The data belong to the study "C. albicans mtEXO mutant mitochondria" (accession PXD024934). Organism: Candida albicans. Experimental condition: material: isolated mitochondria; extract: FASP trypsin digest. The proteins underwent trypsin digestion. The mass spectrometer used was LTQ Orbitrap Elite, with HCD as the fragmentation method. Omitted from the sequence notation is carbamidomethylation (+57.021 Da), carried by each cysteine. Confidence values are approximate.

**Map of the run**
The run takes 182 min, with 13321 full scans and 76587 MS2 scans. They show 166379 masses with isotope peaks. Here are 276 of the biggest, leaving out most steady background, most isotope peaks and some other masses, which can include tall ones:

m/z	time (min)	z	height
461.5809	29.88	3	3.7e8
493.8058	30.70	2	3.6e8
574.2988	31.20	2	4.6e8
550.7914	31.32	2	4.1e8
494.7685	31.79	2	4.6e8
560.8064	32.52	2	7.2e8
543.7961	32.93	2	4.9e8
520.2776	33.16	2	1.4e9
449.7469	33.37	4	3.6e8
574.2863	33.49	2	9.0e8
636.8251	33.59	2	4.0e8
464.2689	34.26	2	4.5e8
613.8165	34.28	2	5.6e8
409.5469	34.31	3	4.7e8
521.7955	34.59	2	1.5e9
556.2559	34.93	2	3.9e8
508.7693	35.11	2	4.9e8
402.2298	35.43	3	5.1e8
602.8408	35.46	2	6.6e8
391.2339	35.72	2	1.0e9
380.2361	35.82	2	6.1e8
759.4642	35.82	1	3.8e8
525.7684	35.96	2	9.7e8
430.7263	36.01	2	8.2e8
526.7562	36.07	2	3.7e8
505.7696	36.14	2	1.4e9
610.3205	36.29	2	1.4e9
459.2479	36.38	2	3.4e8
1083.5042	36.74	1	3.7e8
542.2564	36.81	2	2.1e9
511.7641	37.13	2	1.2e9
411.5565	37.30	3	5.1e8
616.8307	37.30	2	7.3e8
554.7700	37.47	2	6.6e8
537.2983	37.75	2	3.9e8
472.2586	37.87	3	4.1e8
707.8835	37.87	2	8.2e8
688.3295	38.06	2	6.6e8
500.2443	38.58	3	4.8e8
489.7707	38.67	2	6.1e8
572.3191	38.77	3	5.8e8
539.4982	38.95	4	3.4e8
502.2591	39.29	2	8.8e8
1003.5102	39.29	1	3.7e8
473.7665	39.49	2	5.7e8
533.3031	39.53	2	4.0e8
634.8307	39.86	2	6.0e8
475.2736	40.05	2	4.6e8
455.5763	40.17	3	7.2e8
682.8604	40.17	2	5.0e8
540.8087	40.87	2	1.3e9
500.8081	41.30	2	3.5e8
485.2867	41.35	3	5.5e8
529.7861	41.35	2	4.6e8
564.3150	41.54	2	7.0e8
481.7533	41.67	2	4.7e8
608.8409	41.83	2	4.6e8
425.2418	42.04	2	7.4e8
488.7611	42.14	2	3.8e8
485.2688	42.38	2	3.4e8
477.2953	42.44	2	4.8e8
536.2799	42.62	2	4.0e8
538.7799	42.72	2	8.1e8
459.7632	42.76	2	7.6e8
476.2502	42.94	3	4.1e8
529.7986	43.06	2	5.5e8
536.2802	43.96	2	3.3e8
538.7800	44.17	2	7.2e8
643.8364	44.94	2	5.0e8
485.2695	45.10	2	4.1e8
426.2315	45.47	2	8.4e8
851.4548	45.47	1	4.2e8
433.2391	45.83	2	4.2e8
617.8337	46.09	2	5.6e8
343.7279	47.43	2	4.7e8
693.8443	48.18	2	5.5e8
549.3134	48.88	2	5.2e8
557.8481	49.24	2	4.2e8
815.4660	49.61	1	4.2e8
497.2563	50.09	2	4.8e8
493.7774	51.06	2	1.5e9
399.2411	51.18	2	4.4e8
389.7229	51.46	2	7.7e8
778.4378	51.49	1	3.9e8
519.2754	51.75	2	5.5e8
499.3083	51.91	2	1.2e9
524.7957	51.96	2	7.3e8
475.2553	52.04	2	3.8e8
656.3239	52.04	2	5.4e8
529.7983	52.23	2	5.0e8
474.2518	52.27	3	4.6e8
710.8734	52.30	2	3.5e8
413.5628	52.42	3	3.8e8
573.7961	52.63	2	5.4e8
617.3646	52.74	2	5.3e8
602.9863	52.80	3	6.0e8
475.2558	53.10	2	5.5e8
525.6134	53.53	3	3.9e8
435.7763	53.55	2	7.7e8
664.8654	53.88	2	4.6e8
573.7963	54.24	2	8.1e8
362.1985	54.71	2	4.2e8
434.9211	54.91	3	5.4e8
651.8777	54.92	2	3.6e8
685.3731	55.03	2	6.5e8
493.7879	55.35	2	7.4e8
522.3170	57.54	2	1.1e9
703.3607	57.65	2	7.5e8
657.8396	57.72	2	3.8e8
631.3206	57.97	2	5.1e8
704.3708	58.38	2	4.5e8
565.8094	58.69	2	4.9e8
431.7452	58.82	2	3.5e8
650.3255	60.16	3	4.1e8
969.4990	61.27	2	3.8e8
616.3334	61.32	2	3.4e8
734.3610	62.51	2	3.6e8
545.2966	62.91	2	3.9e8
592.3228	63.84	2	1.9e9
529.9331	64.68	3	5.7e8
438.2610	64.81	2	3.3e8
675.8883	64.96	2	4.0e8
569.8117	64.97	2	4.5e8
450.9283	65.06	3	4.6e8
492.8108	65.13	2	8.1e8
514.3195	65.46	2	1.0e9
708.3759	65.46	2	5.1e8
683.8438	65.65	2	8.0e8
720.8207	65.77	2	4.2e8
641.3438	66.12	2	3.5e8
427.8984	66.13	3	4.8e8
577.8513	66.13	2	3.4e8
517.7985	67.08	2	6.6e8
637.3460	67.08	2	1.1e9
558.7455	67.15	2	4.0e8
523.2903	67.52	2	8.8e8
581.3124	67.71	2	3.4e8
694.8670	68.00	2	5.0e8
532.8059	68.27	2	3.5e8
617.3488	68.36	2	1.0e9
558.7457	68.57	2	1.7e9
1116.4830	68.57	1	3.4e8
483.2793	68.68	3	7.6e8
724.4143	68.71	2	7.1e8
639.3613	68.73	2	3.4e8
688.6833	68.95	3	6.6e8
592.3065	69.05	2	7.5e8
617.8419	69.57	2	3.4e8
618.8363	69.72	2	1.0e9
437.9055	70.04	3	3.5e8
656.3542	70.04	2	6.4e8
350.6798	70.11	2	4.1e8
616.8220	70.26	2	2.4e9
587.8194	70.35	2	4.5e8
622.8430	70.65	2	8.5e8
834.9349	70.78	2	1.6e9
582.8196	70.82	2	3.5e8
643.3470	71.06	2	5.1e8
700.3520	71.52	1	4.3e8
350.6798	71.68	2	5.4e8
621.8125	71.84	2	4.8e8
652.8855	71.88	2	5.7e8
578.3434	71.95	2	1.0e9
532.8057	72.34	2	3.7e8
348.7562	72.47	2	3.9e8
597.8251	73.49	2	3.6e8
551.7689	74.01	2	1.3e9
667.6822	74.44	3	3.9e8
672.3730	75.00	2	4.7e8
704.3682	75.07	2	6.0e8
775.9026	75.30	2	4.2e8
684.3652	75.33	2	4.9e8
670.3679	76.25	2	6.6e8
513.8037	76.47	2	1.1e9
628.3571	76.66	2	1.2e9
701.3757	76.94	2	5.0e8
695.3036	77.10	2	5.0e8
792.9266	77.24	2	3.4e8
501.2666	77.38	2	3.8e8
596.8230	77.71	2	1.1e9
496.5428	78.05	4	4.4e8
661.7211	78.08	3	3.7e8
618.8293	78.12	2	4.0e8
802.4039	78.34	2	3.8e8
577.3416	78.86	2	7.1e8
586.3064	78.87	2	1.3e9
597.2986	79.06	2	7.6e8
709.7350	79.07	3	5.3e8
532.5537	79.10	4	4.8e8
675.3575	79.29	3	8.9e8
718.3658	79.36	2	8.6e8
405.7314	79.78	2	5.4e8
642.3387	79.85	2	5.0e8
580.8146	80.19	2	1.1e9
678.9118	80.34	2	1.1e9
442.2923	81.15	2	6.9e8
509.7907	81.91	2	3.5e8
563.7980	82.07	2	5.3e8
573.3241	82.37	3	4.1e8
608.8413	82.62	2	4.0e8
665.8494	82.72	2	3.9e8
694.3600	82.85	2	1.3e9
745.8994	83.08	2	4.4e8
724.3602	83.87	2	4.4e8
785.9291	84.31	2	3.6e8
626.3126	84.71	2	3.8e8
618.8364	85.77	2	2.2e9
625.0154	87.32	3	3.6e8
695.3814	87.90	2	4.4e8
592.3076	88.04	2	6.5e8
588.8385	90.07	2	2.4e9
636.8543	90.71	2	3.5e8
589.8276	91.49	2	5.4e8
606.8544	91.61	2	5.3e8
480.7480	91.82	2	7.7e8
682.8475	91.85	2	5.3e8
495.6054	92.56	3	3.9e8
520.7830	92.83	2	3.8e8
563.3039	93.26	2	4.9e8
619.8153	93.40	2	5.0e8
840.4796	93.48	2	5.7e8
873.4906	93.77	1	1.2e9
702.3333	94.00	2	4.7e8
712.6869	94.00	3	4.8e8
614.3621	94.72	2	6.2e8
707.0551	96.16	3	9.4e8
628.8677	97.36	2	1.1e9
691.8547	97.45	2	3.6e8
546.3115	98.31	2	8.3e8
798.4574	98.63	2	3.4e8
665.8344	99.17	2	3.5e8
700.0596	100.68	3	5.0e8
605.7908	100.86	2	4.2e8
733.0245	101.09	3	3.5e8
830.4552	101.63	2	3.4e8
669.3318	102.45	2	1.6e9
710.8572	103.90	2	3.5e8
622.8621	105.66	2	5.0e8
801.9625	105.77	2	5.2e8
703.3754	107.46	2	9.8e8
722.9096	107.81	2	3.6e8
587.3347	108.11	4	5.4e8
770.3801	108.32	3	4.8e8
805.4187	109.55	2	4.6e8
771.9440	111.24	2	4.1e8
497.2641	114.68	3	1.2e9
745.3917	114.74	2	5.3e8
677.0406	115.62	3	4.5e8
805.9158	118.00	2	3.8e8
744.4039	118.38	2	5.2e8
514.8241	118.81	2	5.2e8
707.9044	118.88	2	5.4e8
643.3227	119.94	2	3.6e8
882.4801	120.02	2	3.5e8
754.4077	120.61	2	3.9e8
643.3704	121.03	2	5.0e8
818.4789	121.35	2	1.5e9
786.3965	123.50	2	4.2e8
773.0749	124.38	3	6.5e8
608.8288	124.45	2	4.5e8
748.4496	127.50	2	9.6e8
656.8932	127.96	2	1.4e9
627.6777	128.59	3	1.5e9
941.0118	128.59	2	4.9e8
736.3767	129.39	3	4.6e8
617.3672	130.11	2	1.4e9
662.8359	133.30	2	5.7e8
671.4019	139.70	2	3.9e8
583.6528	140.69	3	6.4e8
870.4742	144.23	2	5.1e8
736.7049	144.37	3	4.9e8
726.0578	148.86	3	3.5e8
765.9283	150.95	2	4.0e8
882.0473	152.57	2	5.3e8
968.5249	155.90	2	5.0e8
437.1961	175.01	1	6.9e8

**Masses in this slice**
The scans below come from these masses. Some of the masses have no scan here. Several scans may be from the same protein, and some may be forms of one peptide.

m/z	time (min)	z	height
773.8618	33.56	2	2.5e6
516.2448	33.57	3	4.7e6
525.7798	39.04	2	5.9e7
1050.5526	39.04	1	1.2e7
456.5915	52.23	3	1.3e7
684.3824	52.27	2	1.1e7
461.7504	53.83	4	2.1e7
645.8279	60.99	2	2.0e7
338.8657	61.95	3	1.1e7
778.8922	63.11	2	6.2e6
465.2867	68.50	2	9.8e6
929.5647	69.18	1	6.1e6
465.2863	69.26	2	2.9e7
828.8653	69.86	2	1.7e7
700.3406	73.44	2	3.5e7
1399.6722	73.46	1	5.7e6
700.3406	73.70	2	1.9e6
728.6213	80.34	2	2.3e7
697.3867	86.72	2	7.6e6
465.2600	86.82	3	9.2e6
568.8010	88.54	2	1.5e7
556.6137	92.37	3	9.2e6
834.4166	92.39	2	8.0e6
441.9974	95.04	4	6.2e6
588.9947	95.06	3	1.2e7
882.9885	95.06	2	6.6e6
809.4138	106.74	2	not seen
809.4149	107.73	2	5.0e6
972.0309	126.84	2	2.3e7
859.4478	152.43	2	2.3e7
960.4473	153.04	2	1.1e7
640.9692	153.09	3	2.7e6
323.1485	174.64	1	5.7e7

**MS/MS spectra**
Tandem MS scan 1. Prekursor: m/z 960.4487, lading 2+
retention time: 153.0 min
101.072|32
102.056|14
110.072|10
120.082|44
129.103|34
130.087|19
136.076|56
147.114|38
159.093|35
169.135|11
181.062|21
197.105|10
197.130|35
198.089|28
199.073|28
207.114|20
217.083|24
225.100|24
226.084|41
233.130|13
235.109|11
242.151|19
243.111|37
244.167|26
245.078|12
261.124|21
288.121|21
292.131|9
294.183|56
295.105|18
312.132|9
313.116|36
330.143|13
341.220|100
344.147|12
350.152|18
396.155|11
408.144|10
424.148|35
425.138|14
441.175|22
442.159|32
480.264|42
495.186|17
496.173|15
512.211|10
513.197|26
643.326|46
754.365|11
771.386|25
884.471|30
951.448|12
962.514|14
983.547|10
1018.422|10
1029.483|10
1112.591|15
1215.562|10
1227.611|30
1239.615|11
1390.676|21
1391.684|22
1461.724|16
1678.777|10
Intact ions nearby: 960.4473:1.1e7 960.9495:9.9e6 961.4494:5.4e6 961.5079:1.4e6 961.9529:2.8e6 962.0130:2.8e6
Identified fragments: 341.220 = internal VLQ, 136.076 = immonium Y, 294.183 = y2, 643.326 = y4, 120.082 = immonium F, 480.264 = y3, 226.084 = b2-NH3, 147.114 = y1, 243.111 = b2, 313.116 = b3-NH3, 159.093 = immonium W, 129.103 = y1-H2O, 101.072 = a1, 442.159 = b4-NH3, 1227.611 = y9, 884.471 = y6, 199.073 = internal SE-H2O, 513.197 = b5-NH3, 771.386 = y5, 225.100 = b2-H2O, 217.083 = internal SE, 441.175 = b4-H2O, 1391.684 = y10+i, 1390.676 = y10, 288.121 = internal SEA, 207.114 = internal AY-CO, 130.087 = y1-NH3, 242.151 = internal LQ, 350.152 = internal YW, 1461.724 = y11, 1112.591 = y8, 102.056 = immonium E, 330.143 = b3, 245.078 = internal DE, 951.448 = precursor-H2O²⁺, 344.147 = internal DEV, 754.365 = y5-NH3, 235.109 = internal AY, 408.144 = internal YDE, 1018.422 = b9-H2O, 983.547 = y7, 512.211 = b5-H2O, 312.132 = b3-H2O, 292.131 = internal QY
Candidates: {"QNSEAYDEVLQYWFK": 0.99}
Protein: Mitochondrial 15S rRNA processing factor CCM1 (PPR4, A0A1D8PN34)

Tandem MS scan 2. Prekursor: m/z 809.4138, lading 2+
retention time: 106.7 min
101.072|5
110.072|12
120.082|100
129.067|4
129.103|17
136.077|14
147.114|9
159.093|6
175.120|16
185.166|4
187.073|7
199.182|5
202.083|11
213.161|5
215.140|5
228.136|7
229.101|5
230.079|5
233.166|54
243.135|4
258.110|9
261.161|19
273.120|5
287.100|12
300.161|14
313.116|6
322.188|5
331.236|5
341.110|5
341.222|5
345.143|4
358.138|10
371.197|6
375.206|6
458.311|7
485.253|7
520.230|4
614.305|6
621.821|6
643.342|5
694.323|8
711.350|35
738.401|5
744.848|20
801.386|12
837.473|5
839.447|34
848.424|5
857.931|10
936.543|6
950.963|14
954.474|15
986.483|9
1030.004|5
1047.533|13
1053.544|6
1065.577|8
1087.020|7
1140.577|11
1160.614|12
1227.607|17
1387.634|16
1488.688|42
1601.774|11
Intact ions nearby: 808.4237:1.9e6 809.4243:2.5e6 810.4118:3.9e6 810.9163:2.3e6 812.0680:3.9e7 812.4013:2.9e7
Identified fragments: 175.120 = y1, 1047.533 = y9, 287.100 = b3, 1160.614 = y10, 202.083 = a2, 358.138 = b4, 458.311 = y4, 230.079 = b2, 341.110 = b4-NH3
Candidates: {"DNGAVISLCNDGILR selected as M+1": 0.90}
Protein: Mitochondrial 15S rRNA processing factor CCM1 (PPR4, A0A1D8PN34)

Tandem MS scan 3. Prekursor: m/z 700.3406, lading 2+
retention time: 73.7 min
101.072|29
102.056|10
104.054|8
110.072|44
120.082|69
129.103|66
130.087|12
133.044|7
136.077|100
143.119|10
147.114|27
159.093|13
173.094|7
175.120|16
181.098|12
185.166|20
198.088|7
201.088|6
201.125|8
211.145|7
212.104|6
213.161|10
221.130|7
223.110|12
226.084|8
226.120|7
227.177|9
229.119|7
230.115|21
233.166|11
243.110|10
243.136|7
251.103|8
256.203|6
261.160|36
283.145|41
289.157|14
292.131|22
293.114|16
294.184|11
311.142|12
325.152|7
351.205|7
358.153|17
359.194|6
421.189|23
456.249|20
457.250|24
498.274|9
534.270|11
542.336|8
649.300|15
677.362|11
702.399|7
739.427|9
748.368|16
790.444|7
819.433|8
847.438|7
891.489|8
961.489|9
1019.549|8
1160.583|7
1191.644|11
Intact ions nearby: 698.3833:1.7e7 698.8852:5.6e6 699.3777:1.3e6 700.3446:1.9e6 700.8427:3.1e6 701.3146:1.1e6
Identified fragments: 136.077 = immonium Y, 120.082 = immonium F, 129.103 = y1-H2O, 283.145 = a2, 261.160 = y2, 101.072 = immonium Q, 147.114 = y1, 421.189 = y3, 748.368 = y6, 649.300 = y5, 130.087 = y1-NH3, 311.142 = b2, 534.270 = y4, 961.489 = y8, 847.438 = y7, 133.044 = immonium C(cam), 325.152 = y5²⁺
Candidates: {"FYQNVVDICNK": 0.99}
Protein: Mitochondrial 15S rRNA processing factor CCM1 (PPR4, A0A1D8PN34)

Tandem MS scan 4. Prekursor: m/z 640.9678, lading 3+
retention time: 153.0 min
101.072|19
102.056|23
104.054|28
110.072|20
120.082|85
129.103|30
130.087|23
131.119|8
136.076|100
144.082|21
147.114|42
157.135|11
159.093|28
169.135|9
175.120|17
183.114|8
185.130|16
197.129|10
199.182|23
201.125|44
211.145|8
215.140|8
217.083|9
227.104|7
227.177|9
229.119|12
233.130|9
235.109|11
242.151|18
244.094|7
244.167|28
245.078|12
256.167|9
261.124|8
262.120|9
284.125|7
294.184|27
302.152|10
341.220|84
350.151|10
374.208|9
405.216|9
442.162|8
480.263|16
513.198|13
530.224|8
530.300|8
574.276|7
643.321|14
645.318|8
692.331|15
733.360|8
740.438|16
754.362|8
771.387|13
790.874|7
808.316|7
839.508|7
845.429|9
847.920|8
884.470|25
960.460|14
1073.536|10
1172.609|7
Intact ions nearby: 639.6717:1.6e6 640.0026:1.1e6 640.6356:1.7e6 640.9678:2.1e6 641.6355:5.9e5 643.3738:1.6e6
Identified fragments: 136.076 = immonium Y, 120.082 = immonium F, 341.220 = internal VLQ, 147.114 = y1, 129.103 = y1-H2O, 159.093 = immonium W, 294.184 = y2, 884.470 = y6, 130.087 = y1-NH3, 102.056 = immonium E, 101.072 = a1, 480.263 = y3, 643.321 = y4, 513.198 = b5-NH3, 771.387 = y5, 405.216 = internal LQY, 754.362 = y5-NH3, 530.224 = b5, 442.162 = b4-NH3, 808.316 = b7
Candidates: {"QNSEAYDEVLQYWFK selected as M+1": 0.98}
Protein: Mitochondrial 15S rRNA processing factor CCM1 (PPR4, A0A1D8PN34)

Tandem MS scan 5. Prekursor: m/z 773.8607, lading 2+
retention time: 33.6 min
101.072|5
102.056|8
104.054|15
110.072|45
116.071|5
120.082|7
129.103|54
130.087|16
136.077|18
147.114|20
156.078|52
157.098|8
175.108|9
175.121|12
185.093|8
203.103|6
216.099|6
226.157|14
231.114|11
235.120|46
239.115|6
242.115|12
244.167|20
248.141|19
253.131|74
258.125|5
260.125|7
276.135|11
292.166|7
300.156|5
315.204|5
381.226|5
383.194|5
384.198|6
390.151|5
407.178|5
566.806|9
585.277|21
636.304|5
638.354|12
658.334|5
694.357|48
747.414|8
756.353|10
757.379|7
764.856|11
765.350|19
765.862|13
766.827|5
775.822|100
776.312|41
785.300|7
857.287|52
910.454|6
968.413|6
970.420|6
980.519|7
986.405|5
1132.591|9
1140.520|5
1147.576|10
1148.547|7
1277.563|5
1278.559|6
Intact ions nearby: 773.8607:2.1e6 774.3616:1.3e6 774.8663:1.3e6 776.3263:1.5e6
Identified fragments: 253.131 = y2, 156.078 = y1, 235.120 = y2-H2O, 110.072 = immonium H, 765.350 = precursor-NH3²⁺, 248.141 = a2, 136.077 = immonium Y, 104.054 = immonium M, 276.135 = b2, 764.856 = precursor-H2O²⁺, 102.056 = immonium E, 120.082 = immonium F, 910.454 = y7, 1278.559 = b10-NH3+i, 1277.563 = b10-NH3, 390.151 = b3-NH3, 101.072 = a1, 407.178 = b3, 258.125 = b2-H2O, 636.304 = y10²⁺, 986.405 = b8-NH3, 381.226 = y3
Candidates: {"QFMETHTQYKPH": 0.99}
Protein: Mitochondrial 15S rRNA processing factor CCM1 (PPR4, A0A1D8PN34)

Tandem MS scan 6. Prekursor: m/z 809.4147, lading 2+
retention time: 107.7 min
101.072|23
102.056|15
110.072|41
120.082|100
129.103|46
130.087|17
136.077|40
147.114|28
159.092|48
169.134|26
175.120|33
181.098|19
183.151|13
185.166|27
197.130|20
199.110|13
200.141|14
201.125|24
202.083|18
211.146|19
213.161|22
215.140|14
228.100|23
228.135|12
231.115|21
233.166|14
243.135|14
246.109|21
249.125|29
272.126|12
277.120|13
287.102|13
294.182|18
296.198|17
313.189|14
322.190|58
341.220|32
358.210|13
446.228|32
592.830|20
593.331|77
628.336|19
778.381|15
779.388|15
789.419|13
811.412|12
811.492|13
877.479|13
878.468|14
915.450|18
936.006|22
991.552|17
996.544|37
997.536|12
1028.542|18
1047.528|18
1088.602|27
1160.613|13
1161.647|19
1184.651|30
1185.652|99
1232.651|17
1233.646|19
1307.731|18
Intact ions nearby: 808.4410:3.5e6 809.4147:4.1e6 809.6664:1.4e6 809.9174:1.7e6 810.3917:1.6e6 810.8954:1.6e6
Identified fragments: 175.120 = y1, 1047.528 = y9, 202.083 = a2, 1160.613 = y10, 287.102 = b3
Candidates: {"DNGAVISLCNDGILR selected as M+1": 0.35}
Protein: Mitochondrial 15S rRNA processing factor CCM1 (PPR4, A0A1D8PN34), if the peptide is right

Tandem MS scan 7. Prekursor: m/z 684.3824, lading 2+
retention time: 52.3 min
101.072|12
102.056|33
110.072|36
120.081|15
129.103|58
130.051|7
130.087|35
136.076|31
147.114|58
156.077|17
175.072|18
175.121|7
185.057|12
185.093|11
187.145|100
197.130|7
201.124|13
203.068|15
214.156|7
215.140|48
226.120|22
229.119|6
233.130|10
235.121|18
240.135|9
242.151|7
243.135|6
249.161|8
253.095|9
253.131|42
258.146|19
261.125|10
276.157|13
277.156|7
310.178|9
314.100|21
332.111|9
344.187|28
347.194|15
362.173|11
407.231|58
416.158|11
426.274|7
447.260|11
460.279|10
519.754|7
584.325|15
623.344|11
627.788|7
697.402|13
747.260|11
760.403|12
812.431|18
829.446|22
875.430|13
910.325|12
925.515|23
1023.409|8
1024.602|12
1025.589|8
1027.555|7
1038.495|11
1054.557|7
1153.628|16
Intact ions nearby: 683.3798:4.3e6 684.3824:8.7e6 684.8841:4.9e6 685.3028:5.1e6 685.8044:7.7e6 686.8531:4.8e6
Identified fragments: 187.145 = a2, 129.103 = y1-H2O, 147.114 = y1, 215.140 = b2, 110.072 = immonium H, 130.087 = y1-NH3, 102.056 = immonium E, 344.187 = b3, 925.515 = y8, 812.431 = y7, 1153.628 = y10, 697.402 = y6, 447.260 = y4, 197.130 = b2-H2O
Candidates: {"TLEVLDIHDGKK": 0.99}
Protein: a variant or close relative of Mitochondrial 15S rRNA processing factor CCM1 (PPR4, A0A1D8PN34)
Apparently also in the isolation window: DSEYDHYLAEK (2+), giving 203.068 = b2, 276.157 = y2, 332.111 = b3, 347.194 = y3, 460.279 = y4, 623.344 = y5, 747.260 = b6, 760.403 = y6, 875.430 = y7, 910.325 = b7, 1023.409 = b8, 1038.495 = y8

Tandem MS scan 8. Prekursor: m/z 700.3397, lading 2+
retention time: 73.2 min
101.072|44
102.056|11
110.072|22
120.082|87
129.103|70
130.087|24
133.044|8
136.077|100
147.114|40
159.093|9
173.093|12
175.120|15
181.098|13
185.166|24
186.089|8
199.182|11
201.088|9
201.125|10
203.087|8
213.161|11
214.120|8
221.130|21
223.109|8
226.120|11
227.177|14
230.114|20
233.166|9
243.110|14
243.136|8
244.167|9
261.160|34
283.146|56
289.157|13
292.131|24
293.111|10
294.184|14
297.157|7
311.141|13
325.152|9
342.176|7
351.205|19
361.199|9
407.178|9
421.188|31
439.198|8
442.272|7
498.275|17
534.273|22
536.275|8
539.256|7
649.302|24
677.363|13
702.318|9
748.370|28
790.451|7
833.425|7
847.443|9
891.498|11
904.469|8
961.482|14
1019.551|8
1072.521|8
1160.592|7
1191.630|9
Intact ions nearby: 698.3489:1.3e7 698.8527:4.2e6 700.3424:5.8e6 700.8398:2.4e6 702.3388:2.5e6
The same precursor as scan 3. Shared peaks include scan 3's y2, y3, y4, y5, y5²⁺, y6, y7 and y8.
Identified fragments: 136.077 = immonium Y, 120.082 = immonium F, 129.103 = y1-H2O, 283.146 = a2, 101.072 = immonium Q, 147.114 = y1, 261.160 = y2, 421.188 = y3, 748.370 = y6, 292.131 = internal YQ, 130.087 = y1-NH3, 649.302 = y5, 534.273 = y4, 243.110 = internal QN, 961.482 = y8, 311.141 = b2, 325.152 = y5²⁺, 847.443 = y7, 439.198 = b3, 1072.521 = y9-NH3, 133.044 = immonium C(cam), 214.120 = internal NV, 342.176 = internal QNV
Candidates: {"FYQNVVDICNK": 0.99}
Protein: Mitochondrial 15S rRNA processing factor CCM1 (PPR4, A0A1D8PN34)

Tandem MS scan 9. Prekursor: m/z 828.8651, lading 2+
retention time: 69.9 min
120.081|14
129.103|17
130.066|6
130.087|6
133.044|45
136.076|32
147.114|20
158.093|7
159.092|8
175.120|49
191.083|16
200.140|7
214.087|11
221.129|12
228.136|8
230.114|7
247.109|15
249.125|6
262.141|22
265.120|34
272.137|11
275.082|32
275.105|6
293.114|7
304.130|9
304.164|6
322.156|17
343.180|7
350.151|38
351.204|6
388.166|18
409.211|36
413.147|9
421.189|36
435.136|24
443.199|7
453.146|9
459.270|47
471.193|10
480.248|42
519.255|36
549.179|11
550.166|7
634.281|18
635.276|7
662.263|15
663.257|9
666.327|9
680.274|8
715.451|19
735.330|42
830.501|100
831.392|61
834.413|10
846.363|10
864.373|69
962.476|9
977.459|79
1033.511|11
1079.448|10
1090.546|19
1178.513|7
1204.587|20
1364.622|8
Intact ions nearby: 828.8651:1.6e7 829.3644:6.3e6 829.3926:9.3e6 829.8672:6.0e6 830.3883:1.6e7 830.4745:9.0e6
Identified fragments: 977.459 = y8, 864.373 = y7, 175.120 = y1, 133.044 = immonium C(cam), 735.330 = y6, 519.255 = y4, 265.120 = a2, 136.076 = immonium Y, 435.136 = b3-H2O, 1204.587 = y10, 1090.546 = y9, 388.166 = internal CNL, 634.281 = y5, 662.263 = b5-H2O, 549.179 = b4-H2O, 846.363 = y7-H2O, 453.146 = b3, 680.274 = b5, 1364.622 = y11, 158.093 = y1-NH3, 293.114 = b2, 550.166 = b4-NH3, 275.105 = b2-H2O, 304.164 = y2
Candidates: {"EYCNLLETDSQER": 0.99}
Protein: Mitochondrial 15S rRNA processing factor CCM1 (PPR4, A0A1D8PN34)

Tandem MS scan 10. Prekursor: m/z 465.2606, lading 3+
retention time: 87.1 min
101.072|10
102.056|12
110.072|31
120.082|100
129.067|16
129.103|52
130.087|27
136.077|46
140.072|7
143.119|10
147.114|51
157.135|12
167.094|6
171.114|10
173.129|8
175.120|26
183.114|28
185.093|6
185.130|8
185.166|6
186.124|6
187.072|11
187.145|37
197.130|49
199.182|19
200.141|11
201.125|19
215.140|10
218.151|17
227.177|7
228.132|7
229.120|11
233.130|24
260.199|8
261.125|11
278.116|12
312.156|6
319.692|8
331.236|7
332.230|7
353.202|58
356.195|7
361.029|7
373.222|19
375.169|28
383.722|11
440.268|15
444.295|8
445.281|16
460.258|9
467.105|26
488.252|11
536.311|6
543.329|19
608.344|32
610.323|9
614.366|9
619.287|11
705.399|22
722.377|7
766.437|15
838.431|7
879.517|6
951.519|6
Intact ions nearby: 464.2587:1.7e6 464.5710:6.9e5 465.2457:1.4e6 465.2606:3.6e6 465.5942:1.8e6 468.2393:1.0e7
Identified fragments: 353.202 = y6-H2O²⁺, 129.103 = y1-H2O, 147.114 = y1, 197.130 = b2-H2O, 136.077 = immonium Y, 187.145 = a2, 130.087 = y1-NH3, 705.399 = y6-H2O, 766.437 = b7-H2O, 102.056 = immonium E, 215.140 = b2, 610.323 = y5, 332.230 = y3, 838.431 = y7, 951.519 = y8
Candidates: {"TLEVLDIYDGKK": 0.99}
Protein: Mitochondrial 15S rRNA processing factor CCM1 (PPR4, A0A1D8PN34)

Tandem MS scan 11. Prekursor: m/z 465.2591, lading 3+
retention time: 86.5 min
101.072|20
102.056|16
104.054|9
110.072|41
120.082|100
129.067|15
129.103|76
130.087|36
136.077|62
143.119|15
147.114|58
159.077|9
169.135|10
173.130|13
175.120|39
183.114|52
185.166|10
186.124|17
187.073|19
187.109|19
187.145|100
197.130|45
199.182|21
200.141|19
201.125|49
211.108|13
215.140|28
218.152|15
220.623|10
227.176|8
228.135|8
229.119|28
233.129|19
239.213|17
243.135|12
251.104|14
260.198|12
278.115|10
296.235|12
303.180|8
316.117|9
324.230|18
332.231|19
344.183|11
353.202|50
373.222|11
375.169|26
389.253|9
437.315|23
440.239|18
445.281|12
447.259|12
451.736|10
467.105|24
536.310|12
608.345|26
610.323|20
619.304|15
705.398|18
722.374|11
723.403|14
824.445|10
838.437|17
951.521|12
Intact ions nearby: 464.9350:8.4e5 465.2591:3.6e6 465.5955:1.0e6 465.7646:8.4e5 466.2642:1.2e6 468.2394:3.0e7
The same precursor as scan 10. Recurring here: scan 10's b2, y1, y3, y5, y7 and y8.
Identified fragments: 187.145 = a2, 129.103 = y1-H2O, 136.077 = immonium Y, 147.114 = y1, 353.202 = y6-H2O²⁺, 197.130 = b2-H2O, 130.087 = y1-NH3, 215.140 = b2, 610.323 = y5, 332.231 = y3, 705.398 = y6-H2O, 838.437 = y7, 102.056 = immonium E, 723.403 = y6, 951.521 = y8, 447.259 = y4, 344.183 = b3
Candidates: {"TLEVLDIYDGKK": 0.99}
Protein: Mitochondrial 15S rRNA processing factor CCM1 (PPR4, A0A1D8PN34)

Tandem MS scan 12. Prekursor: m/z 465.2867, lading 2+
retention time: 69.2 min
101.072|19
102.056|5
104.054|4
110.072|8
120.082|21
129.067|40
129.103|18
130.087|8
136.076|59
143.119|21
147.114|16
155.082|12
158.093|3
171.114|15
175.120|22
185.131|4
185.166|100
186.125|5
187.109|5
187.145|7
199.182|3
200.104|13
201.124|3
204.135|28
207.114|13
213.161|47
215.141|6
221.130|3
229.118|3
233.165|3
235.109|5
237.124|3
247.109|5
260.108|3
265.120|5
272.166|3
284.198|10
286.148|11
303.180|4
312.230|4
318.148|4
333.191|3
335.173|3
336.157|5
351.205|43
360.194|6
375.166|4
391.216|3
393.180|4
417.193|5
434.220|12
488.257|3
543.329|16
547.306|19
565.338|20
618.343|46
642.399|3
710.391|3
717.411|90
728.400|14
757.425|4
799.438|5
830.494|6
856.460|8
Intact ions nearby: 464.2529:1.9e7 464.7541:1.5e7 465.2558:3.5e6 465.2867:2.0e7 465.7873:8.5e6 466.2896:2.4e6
Identified fragments: 185.166 = a2, 717.411 = y6, 213.161 = b2, 618.343 = y5, 175.120 = y1, 143.119 = internal VA-CO, 547.306 = y4, 101.072 = immonium Q, 171.114 = internal VA, 434.220 = y3, 284.198 = internal IVA, 830.494 = y7, 417.193 = y3-NH3, 185.131 = internal AL, 312.230 = b3, 104.054 = immonium M, 303.180 = y2, 260.108 = internal MQ, 158.093 = y1-NH3
Candidates: {"VIVALMQR": 0.99}
Protein: Mitochondrial 15S rRNA processing factor CCM1 (PPR4, A0A1D8PN34)
Apparently also in the isolation window: AGAYTIFGK (2+), giving 129.067 = b2, 147.114 = y1, 200.104 = b3, 204.135 = y2, 351.205 = y3, 565.338 = y5, 728.400 = y6, 799.438 = y7, 856.460 = y8

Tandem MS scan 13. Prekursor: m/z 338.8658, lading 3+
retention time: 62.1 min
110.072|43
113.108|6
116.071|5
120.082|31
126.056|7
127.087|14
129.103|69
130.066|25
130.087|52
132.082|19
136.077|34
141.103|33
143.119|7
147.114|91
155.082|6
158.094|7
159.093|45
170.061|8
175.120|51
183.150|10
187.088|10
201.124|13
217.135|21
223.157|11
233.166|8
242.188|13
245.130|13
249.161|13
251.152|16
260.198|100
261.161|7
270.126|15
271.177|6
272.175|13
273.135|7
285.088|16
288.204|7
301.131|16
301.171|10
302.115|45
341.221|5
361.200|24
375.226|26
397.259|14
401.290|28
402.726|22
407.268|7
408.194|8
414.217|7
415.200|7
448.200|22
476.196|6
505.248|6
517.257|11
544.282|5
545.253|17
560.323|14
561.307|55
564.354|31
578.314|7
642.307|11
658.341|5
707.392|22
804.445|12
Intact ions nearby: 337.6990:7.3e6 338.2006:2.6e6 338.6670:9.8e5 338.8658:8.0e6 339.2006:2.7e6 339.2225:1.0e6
Identified fragments: 260.198 = y2, 147.114 = y1, 129.103 = y1-H2O, 130.087 = y1-NH3, 110.072 = immonium H, 136.077 = immonium Y, 120.082 = immonium F, 448.200 = internal FYH, 707.392 = y5, 402.726 = y6²⁺, 545.253 = internal PFYH, 560.323 = y4, 397.259 = y3, 242.188 = y2-H2O, 804.445 = y6, 642.307 = internal PPFYH, 183.150 = a2, 301.171 = y7³⁺, 408.194 = internal PFY, 414.217 = internal YHI, 505.248 = internal PPFY, 658.341 = internal PFYHI
Candidates: {"IPPFYHIK": 0.99}
Protein: Mitochondrial 15S rRNA processing factor CCM1 (PPR4, A0A1D8PN34)

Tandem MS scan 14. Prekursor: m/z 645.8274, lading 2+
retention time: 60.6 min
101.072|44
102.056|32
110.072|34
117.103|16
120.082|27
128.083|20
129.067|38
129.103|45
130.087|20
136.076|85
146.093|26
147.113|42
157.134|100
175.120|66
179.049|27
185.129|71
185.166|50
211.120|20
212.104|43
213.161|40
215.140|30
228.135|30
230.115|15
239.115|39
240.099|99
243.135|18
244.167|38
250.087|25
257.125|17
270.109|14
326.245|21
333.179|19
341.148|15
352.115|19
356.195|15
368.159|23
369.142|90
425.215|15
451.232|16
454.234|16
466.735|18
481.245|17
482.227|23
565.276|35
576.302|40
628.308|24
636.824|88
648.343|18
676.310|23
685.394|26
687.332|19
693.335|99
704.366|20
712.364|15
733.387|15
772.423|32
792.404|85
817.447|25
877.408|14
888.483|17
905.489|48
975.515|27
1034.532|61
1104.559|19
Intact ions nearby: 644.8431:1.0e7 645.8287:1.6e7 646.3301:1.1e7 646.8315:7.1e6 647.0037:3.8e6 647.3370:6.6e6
Identified fragments: 240.099 = b2-NH3, 693.335 = y5, 369.142 = b3-NH3, 636.824 = precursor-H2O²⁺, 792.404 = y6, 175.120 = y1, 1034.532 = y8, 185.166 = internal LV-CO, 905.489 = y7, 101.072 = a1, 213.161 = internal LV, 239.115 = b2-H2O, 565.276 = y4, 102.056 = immonium E, 228.135 = internal VQ, 215.140 = internal EL-CO, 120.082 = immonium F, 482.227 = b4-NH3, 676.310 = y5-NH3, 368.159 = b3-H2O, 243.135 = internal EL, 257.125 = b2, 481.245 = b4-H2O, 451.232 = y3
Candidates: {"QQELVQNFER": 0.99}
Protein: Mitochondrial 15S rRNA processing factor CCM1 (PPR4, A0A1D8PN34)
Apparently also in the isolation window: ALESALQGSVGEK (2+), giving 147.113 = y1, 185.129 = b2, 333.179 = y3, 576.302 = y6, 817.447 = y8, 888.483 = y9, 975.515 = y10, 1104.559 = y11

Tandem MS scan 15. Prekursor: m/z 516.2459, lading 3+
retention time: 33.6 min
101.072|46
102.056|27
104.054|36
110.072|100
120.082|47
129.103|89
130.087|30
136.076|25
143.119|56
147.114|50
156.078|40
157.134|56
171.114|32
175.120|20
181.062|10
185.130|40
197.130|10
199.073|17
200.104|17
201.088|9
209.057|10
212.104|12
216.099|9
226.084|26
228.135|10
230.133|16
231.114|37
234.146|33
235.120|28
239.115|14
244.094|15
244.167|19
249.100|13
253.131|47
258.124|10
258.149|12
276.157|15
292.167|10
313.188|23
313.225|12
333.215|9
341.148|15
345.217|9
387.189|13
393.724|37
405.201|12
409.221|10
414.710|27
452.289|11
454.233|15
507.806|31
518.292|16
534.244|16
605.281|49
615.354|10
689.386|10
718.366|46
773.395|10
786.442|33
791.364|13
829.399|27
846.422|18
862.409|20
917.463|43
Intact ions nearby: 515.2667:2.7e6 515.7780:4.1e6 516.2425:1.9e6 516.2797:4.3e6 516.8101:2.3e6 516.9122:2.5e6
Identified fragments: 110.072 = immonium H, 253.131 = y2, 120.082 = immonium F, 101.072 = a1, 156.078 = y1, 104.054 = immonium M, 235.120 = y2-H2O, 102.056 = immonium E, 136.076 = immonium Y, 773.395 = y6, 258.124 = b2-H2O
Candidates: {"QFMETHTQYKPH": 0.45}
Protein: Mitochondrial 15S rRNA processing factor CCM1 (PPR4, A0A1D8PN34), if the peptide is right

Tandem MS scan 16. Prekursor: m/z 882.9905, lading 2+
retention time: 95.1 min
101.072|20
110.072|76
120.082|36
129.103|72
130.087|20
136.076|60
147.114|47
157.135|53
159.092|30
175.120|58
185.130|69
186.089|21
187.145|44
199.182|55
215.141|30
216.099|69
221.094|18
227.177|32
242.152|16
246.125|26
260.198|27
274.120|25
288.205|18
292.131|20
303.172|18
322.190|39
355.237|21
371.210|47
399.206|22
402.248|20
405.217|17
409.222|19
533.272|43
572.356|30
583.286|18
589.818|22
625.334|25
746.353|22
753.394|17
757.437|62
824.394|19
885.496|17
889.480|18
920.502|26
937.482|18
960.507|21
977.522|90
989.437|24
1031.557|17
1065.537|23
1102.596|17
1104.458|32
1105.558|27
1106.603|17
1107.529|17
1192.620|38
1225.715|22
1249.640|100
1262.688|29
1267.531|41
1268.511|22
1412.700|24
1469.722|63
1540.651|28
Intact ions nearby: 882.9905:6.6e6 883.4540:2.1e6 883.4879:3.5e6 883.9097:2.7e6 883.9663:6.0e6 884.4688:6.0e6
Identified fragments: 110.072 = immonium H, 129.103 = y1-H2O, 185.130 = b2, 157.135 = a2, 147.114 = y1, 533.272 = b9²⁺, 322.190 = b3, 120.082 = immonium F, 260.198 = y2, 625.334 = b11²⁺, 1065.537 = b9, 589.818 = b10²⁺, 1225.715 = y11, 355.237 = internal IQL, 130.087 = y1-NH3, 101.072 = immonium Q, 824.394 = b7, 409.222 = b4, 937.482 = b8, 753.394 = b14²⁺
Candidates: {"IAHSMHFIQLAANALK": 0.99}
Protein: Mitochondrial 15S rRNA processing factor CCM1 (PPR4, A0A1D8PN34)

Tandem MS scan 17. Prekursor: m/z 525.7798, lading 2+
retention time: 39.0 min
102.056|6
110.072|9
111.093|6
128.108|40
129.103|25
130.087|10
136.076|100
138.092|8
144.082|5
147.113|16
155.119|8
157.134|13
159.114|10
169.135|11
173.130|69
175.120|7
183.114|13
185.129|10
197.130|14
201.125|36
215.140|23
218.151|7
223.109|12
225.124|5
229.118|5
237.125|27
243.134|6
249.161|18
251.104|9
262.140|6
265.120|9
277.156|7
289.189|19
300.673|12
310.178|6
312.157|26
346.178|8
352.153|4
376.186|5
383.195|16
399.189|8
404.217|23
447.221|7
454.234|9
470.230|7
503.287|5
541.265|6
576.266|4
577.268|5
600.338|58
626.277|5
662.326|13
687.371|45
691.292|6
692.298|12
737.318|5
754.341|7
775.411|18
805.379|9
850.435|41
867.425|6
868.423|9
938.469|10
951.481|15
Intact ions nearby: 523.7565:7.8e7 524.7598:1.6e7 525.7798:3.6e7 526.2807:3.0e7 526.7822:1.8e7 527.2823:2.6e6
Identified fragments: 136.076 = immonium Y, 173.130 = a2, 600.338 = y6, 687.371 = y7, 850.435 = y8, 201.125 = b2, 237.125 = internal TY-CO, 312.157 = internal PVD, 129.103 = y1-H2O, 404.217 = y4, 289.189 = y3, 147.113 = y1, 383.195 = internal PVDA, 951.481 = y9, 197.130 = internal PV, 183.114 = b2-H2O, 300.673 = y6²⁺, 223.109 = internal YS-CO, 169.135 = internal PV-CO, 130.087 = y1-NH3, 251.104 = internal YS, 454.234 = internal PVDAA, 265.120 = internal TY, 346.178 = b3-H2O, 399.189 = internal SPVD, 218.151 = y2, 503.287 = y5, 352.153 = internal TYS
Candidates: {"VTYSPVDAAK": 0.99}
Protein: Mitochondrial 15S rRNA processing factor CCM1 (PPR4, A0A1D8PN34)

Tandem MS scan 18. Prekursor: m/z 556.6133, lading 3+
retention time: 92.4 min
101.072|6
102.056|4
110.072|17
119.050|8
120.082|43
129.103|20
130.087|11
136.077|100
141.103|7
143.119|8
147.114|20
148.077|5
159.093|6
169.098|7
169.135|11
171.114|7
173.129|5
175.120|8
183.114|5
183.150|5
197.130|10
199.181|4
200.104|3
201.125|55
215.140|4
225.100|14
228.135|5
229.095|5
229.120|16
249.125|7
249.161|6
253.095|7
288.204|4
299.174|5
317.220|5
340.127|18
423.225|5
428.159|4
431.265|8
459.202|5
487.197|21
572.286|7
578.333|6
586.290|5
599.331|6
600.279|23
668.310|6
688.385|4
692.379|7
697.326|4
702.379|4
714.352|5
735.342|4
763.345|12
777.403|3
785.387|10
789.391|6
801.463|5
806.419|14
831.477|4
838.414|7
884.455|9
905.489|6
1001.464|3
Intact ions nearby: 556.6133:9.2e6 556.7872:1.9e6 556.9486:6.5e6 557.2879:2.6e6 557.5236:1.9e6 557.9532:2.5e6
Identified fragments: 136.077 = immonium Y, 120.082 = immonium F, 600.279 = b5, 487.197 = b4, 147.114 = y1, 129.103 = y1-H2O, 340.127 = b3, 110.072 = immonium H, 225.100 = b2, 806.419 = y7, 763.345 = b6, 130.087 = y1-NH3, 431.265 = y4, 143.119 = internal GI-CO, 692.379 = y6, 572.286 = a5, 171.114 = internal GI, 253.095 = internal HD, 578.333 = y5, 789.391 = y7-NH3, 905.489 = y8, 317.220 = y3, 459.202 = a4, 229.095 = internal NN
Candidates: {"SHDFLYVNNFNGIK": 0.99}
Protein: Mitochondrial 15S rRNA processing factor CCM1 (PPR4, A0A1D8PN34)
Apparently also in the isolation window: DIVAQYFEK (2+), giving 229.120 = b2, 423.225 = y3, 586.290 = y4, 714.352 = y5, 785.387 = y6, 884.455 = y7

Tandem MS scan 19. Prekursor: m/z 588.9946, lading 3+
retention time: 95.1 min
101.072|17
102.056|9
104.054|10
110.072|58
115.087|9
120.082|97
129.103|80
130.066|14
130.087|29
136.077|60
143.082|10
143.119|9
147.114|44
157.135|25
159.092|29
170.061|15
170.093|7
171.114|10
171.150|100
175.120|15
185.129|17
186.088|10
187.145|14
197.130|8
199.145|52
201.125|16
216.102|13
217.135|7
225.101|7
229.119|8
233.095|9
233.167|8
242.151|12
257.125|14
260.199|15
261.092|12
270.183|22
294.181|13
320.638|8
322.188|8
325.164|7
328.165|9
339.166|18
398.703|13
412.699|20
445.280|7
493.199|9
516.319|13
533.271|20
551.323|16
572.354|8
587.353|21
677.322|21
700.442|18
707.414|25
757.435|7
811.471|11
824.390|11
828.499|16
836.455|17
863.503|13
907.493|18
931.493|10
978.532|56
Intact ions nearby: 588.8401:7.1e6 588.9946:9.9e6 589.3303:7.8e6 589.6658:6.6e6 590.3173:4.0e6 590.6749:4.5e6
The same neutral mass as scan 16, at another charge and at about the same time. Shared peaks include scan 16's b2, b3, b7, b9²⁺, y1 and y2.
Identified fragments: 120.082 = immonium F, 129.103 = y1-H2O, 110.072 = immonium H, 147.114 = y1, 130.087 = y1-NH3, 157.135 = a2, 587.353 = y6, 677.322 = b6, 412.699 = b7²⁺, 533.271 = b9²⁺, 339.166 = b6²⁺, 700.442 = y7, 101.072 = immonium Q, 185.129 = b2, 828.499 = y8, 260.199 = y2, 257.125 = internal AAN, 294.181 = y6²⁺, 516.319 = y5, 811.471 = y8-NH3, 824.390 = b7, 104.054 = immonium M, 493.199 = internal HSMH, 328.165 = internal AANA, 322.188 = b3, 445.280 = y4
Candidates: {"IAHSMHFIQLAANALK": 0.99}
Protein: Mitochondrial 15S rRNA processing factor CCM1 (PPR4, A0A1D8PN34)
Apparently also in the isolation window: VVAAEGVGSLFK (2+), giving 199.145 = b2, 270.183 = b3, 551.323 = y5, 707.414 = y7, 836.455 = y8, 907.493 = y9, 978.532 = y10

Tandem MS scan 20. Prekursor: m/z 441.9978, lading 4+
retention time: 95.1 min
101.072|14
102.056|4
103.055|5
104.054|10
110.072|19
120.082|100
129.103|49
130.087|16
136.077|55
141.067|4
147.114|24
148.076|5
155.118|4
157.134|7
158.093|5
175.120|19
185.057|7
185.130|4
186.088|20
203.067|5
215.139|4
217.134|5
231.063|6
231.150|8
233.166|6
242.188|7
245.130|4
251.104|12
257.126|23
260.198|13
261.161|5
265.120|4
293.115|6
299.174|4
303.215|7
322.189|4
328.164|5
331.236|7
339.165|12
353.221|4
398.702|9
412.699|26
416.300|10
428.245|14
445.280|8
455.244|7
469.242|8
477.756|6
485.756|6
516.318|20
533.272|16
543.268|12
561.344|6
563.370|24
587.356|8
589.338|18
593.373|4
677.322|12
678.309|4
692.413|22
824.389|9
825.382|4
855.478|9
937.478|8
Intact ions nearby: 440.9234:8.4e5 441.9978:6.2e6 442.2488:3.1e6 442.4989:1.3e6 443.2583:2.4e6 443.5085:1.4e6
The same neutral mass as scan 19, at another charge and at about the same time. Shared peaks include that scan's b7, b7²⁺, b9²⁺, y1, y2, y4, y5 and y6.
Identified fragments: 120.082 = immonium F, 129.103 = y1-H2O, 412.699 = b7²⁺, 147.114 = y1, 257.126 = internal AAN, 186.088 = internal AN, 516.318 = y5, 110.072 = immonium H, 533.272 = b9²⁺, 130.087 = y1-NH3, 101.072 = immonium Q, 260.198 = y2, 677.322 = b6, 339.165 = b6²⁺, 104.054 = immonium M, 824.389 = b7, 445.280 = y4, 587.356 = y6, 469.242 = b8²⁺, 937.478 = b8, 157.134 = a2, 242.188 = y2-H2O, 331.236 = y3, 233.166 = internal FI-CO, 158.093 = internal AN-CO, 261.161 = internal FI, 328.164 = internal AANA, 322.189 = b3, 185.130 = b2, 299.174 = internal NAL
Candidates: {"IAHSMHFIQLAANALK": 0.99}
Protein: Mitochondrial 15S rRNA processing factor CCM1 (PPR4, A0A1D8PN34)

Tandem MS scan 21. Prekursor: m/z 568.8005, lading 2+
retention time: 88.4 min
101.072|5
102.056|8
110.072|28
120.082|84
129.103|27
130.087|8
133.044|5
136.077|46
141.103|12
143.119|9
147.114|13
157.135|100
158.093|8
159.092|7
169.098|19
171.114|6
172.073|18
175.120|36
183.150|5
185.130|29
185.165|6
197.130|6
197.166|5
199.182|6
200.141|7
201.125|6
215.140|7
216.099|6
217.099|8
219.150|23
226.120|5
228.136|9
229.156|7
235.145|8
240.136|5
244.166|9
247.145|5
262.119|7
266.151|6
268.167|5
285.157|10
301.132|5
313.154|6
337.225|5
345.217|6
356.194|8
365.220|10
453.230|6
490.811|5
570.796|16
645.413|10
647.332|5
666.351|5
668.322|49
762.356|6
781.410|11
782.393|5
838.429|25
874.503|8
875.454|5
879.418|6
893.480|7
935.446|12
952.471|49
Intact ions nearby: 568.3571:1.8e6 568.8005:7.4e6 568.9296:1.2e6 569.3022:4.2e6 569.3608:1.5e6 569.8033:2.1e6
Identified fragments: 157.135 = a2, 120.082 = immonium F, 668.322 = y5, 952.471 = y8, 175.120 = y1, 185.130 = b2, 838.429 = y7, 172.073 = internal NG, 935.446 = y8-NH3, 781.410 = y6, 285.157 = internal ING, 143.119 = internal GI-CO, 228.136 = internal IN, 356.194 = b4, 158.093 = y1-NH3, 215.140 = internal IT, 200.141 = internal IN-CO, 262.119 = internal NF, 171.114 = internal GI, 216.099 = internal TN, 453.230 = y3, 197.130 = internal IT-H2O
Candidates: {"AINGITNFMR": 0.99}
Protein: Mitochondrial 15S rRNA processing factor CCM1 (PPR4, A0A1D8PN34)

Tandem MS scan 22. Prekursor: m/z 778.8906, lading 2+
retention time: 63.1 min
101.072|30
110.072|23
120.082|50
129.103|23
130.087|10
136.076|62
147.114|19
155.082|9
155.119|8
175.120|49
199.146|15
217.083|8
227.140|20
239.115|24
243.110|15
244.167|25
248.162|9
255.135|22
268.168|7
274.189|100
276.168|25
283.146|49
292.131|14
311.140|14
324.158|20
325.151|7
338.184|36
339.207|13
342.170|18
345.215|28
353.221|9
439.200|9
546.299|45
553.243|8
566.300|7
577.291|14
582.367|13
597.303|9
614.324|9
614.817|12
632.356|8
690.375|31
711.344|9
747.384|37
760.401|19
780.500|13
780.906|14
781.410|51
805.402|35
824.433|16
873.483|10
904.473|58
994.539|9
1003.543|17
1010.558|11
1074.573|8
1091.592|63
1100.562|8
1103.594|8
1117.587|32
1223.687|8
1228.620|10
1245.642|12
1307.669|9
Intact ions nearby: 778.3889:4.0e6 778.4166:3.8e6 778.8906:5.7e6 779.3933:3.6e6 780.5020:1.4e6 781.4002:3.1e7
Identified fragments: 136.076 = immonium Y, 904.473 = y7, 120.082 = immonium F, 283.146 = a2, 175.120 = y1, 805.402 = y6, 1117.587 = y9, 690.375 = y5, 101.072 = immonium Q, 1003.543 = y8, 577.291 = y4, 311.140 = b2, 1245.642 = y10, 614.817 = y10-NH3²⁺, 1228.620 = y10-NH3, 439.200 = b3, 614.324 = y10-H2O²⁺, 553.243 = b4, 1100.562 = y9-NH3
Candidates: {"FYQNVVDICNKR selected as M+1": 0.99}
Protein: Mitochondrial 15S rRNA processing factor CCM1 (PPR4, A0A1D8PN34)

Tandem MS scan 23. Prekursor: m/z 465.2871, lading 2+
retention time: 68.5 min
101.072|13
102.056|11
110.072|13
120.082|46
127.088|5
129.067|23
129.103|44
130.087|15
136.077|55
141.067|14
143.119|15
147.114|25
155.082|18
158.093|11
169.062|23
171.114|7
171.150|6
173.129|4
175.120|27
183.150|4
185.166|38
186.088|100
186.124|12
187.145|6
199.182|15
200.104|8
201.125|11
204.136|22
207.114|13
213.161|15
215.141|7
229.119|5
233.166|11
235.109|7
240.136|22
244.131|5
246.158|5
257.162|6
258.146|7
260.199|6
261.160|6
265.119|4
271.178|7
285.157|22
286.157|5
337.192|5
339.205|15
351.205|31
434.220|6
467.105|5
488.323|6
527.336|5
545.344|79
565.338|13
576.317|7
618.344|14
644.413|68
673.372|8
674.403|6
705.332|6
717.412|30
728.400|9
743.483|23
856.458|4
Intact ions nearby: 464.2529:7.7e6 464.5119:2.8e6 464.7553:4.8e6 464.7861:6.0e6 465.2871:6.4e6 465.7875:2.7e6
Identified fragments: 186.088 = b2, 545.344 = y5, 644.413 = y6, 175.120 = y1, 169.062 = b2-NH3, 743.483 = y7, 285.157 = b3, 240.136 = internal GSL-H2O, 158.093 = a2, 271.178 = y2-NH3, 258.146 = internal GSL, 488.323 = y4, 257.162 = a3, 527.336 = y5-H2O, 244.131 = internal VGS
Candidates: {"ANVVGSLIR selected as M+1": 0.90}
Apparently also in the isolation window: AGAYTIFGK (2+), giving 129.067 = b2, 147.114 = y1, 200.104 = b3, 204.136 = y2, 351.205 = y3, 565.338 = y5, 728.400 = y6, 856.458 = y8

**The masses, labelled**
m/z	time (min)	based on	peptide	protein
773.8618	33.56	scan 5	QFMETHTQYKPH	PPR4
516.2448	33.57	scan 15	QFMETHTQYKPH (only a guess)	PPR4, if the peptide is right
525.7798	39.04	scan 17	VTYSPVDAAK	PPR4
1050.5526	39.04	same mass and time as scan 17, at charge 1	VTYSPVDAAK	PPR4
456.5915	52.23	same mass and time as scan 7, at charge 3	TLEVLDIHDGKK	a variant or close relative of PPR4
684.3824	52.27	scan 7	TLEVLDIHDGKK	a variant or close relative of PPR4
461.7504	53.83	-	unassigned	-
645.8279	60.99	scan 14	QQELVQNFER	PPR4
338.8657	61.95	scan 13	IPPFYHIK	PPR4
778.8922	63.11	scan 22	FYQNVVDICNKR selected as M+1	PPR4
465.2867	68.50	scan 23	ANVVGSLIR selected as M+1	-
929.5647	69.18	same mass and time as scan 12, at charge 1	VIVALMQR	PPR4
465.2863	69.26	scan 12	VIVALMQR	PPR4
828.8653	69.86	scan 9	EYCNLLETDSQER	PPR4
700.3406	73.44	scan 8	FYQNVVDICNK	PPR4
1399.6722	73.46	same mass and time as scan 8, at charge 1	FYQNVVDICNK	PPR4
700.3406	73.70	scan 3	FYQNVVDICNK	PPR4
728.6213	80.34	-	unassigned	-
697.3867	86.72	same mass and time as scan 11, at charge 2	TLEVLDIYDGKK	PPR4
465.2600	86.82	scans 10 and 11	TLEVLDIYDGKK	PPR4
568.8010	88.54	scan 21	AINGITNFMR	PPR4
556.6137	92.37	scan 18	SHDFLYVNNFNGIK	PPR4
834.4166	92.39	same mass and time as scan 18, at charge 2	SHDFLYVNNFNGIK	PPR4
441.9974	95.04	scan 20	IAHSMHFIQLAANALK	PPR4
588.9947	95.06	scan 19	IAHSMHFIQLAANALK	PPR4
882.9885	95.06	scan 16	IAHSMHFIQLAANALK	PPR4
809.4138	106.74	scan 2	DNGAVISLCNDGILR selected as M+1	PPR4
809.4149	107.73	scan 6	DNGAVISLCNDGILR selected as M+1 (only a guess)	PPR4, if the peptide is right
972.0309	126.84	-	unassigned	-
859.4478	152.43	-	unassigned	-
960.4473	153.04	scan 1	QNSEAYDEVLQYWFK	PPR4
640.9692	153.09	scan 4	QNSEAYDEVLQYWFK selected as M+1	PPR4
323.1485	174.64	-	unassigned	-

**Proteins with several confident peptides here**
- Scans 1, 2, 3, 4, 5, 7, 8, 9, 10, 11, 12, 13, 14, 16, 17, 18, 19, 20, 21 and 22: 15 peptides of Mitochondrial 15S rRNA processing factor CCM1 (PPR4, A0A1D8PN34) or of its close relatives. Scans 6 and 15 may belong here too.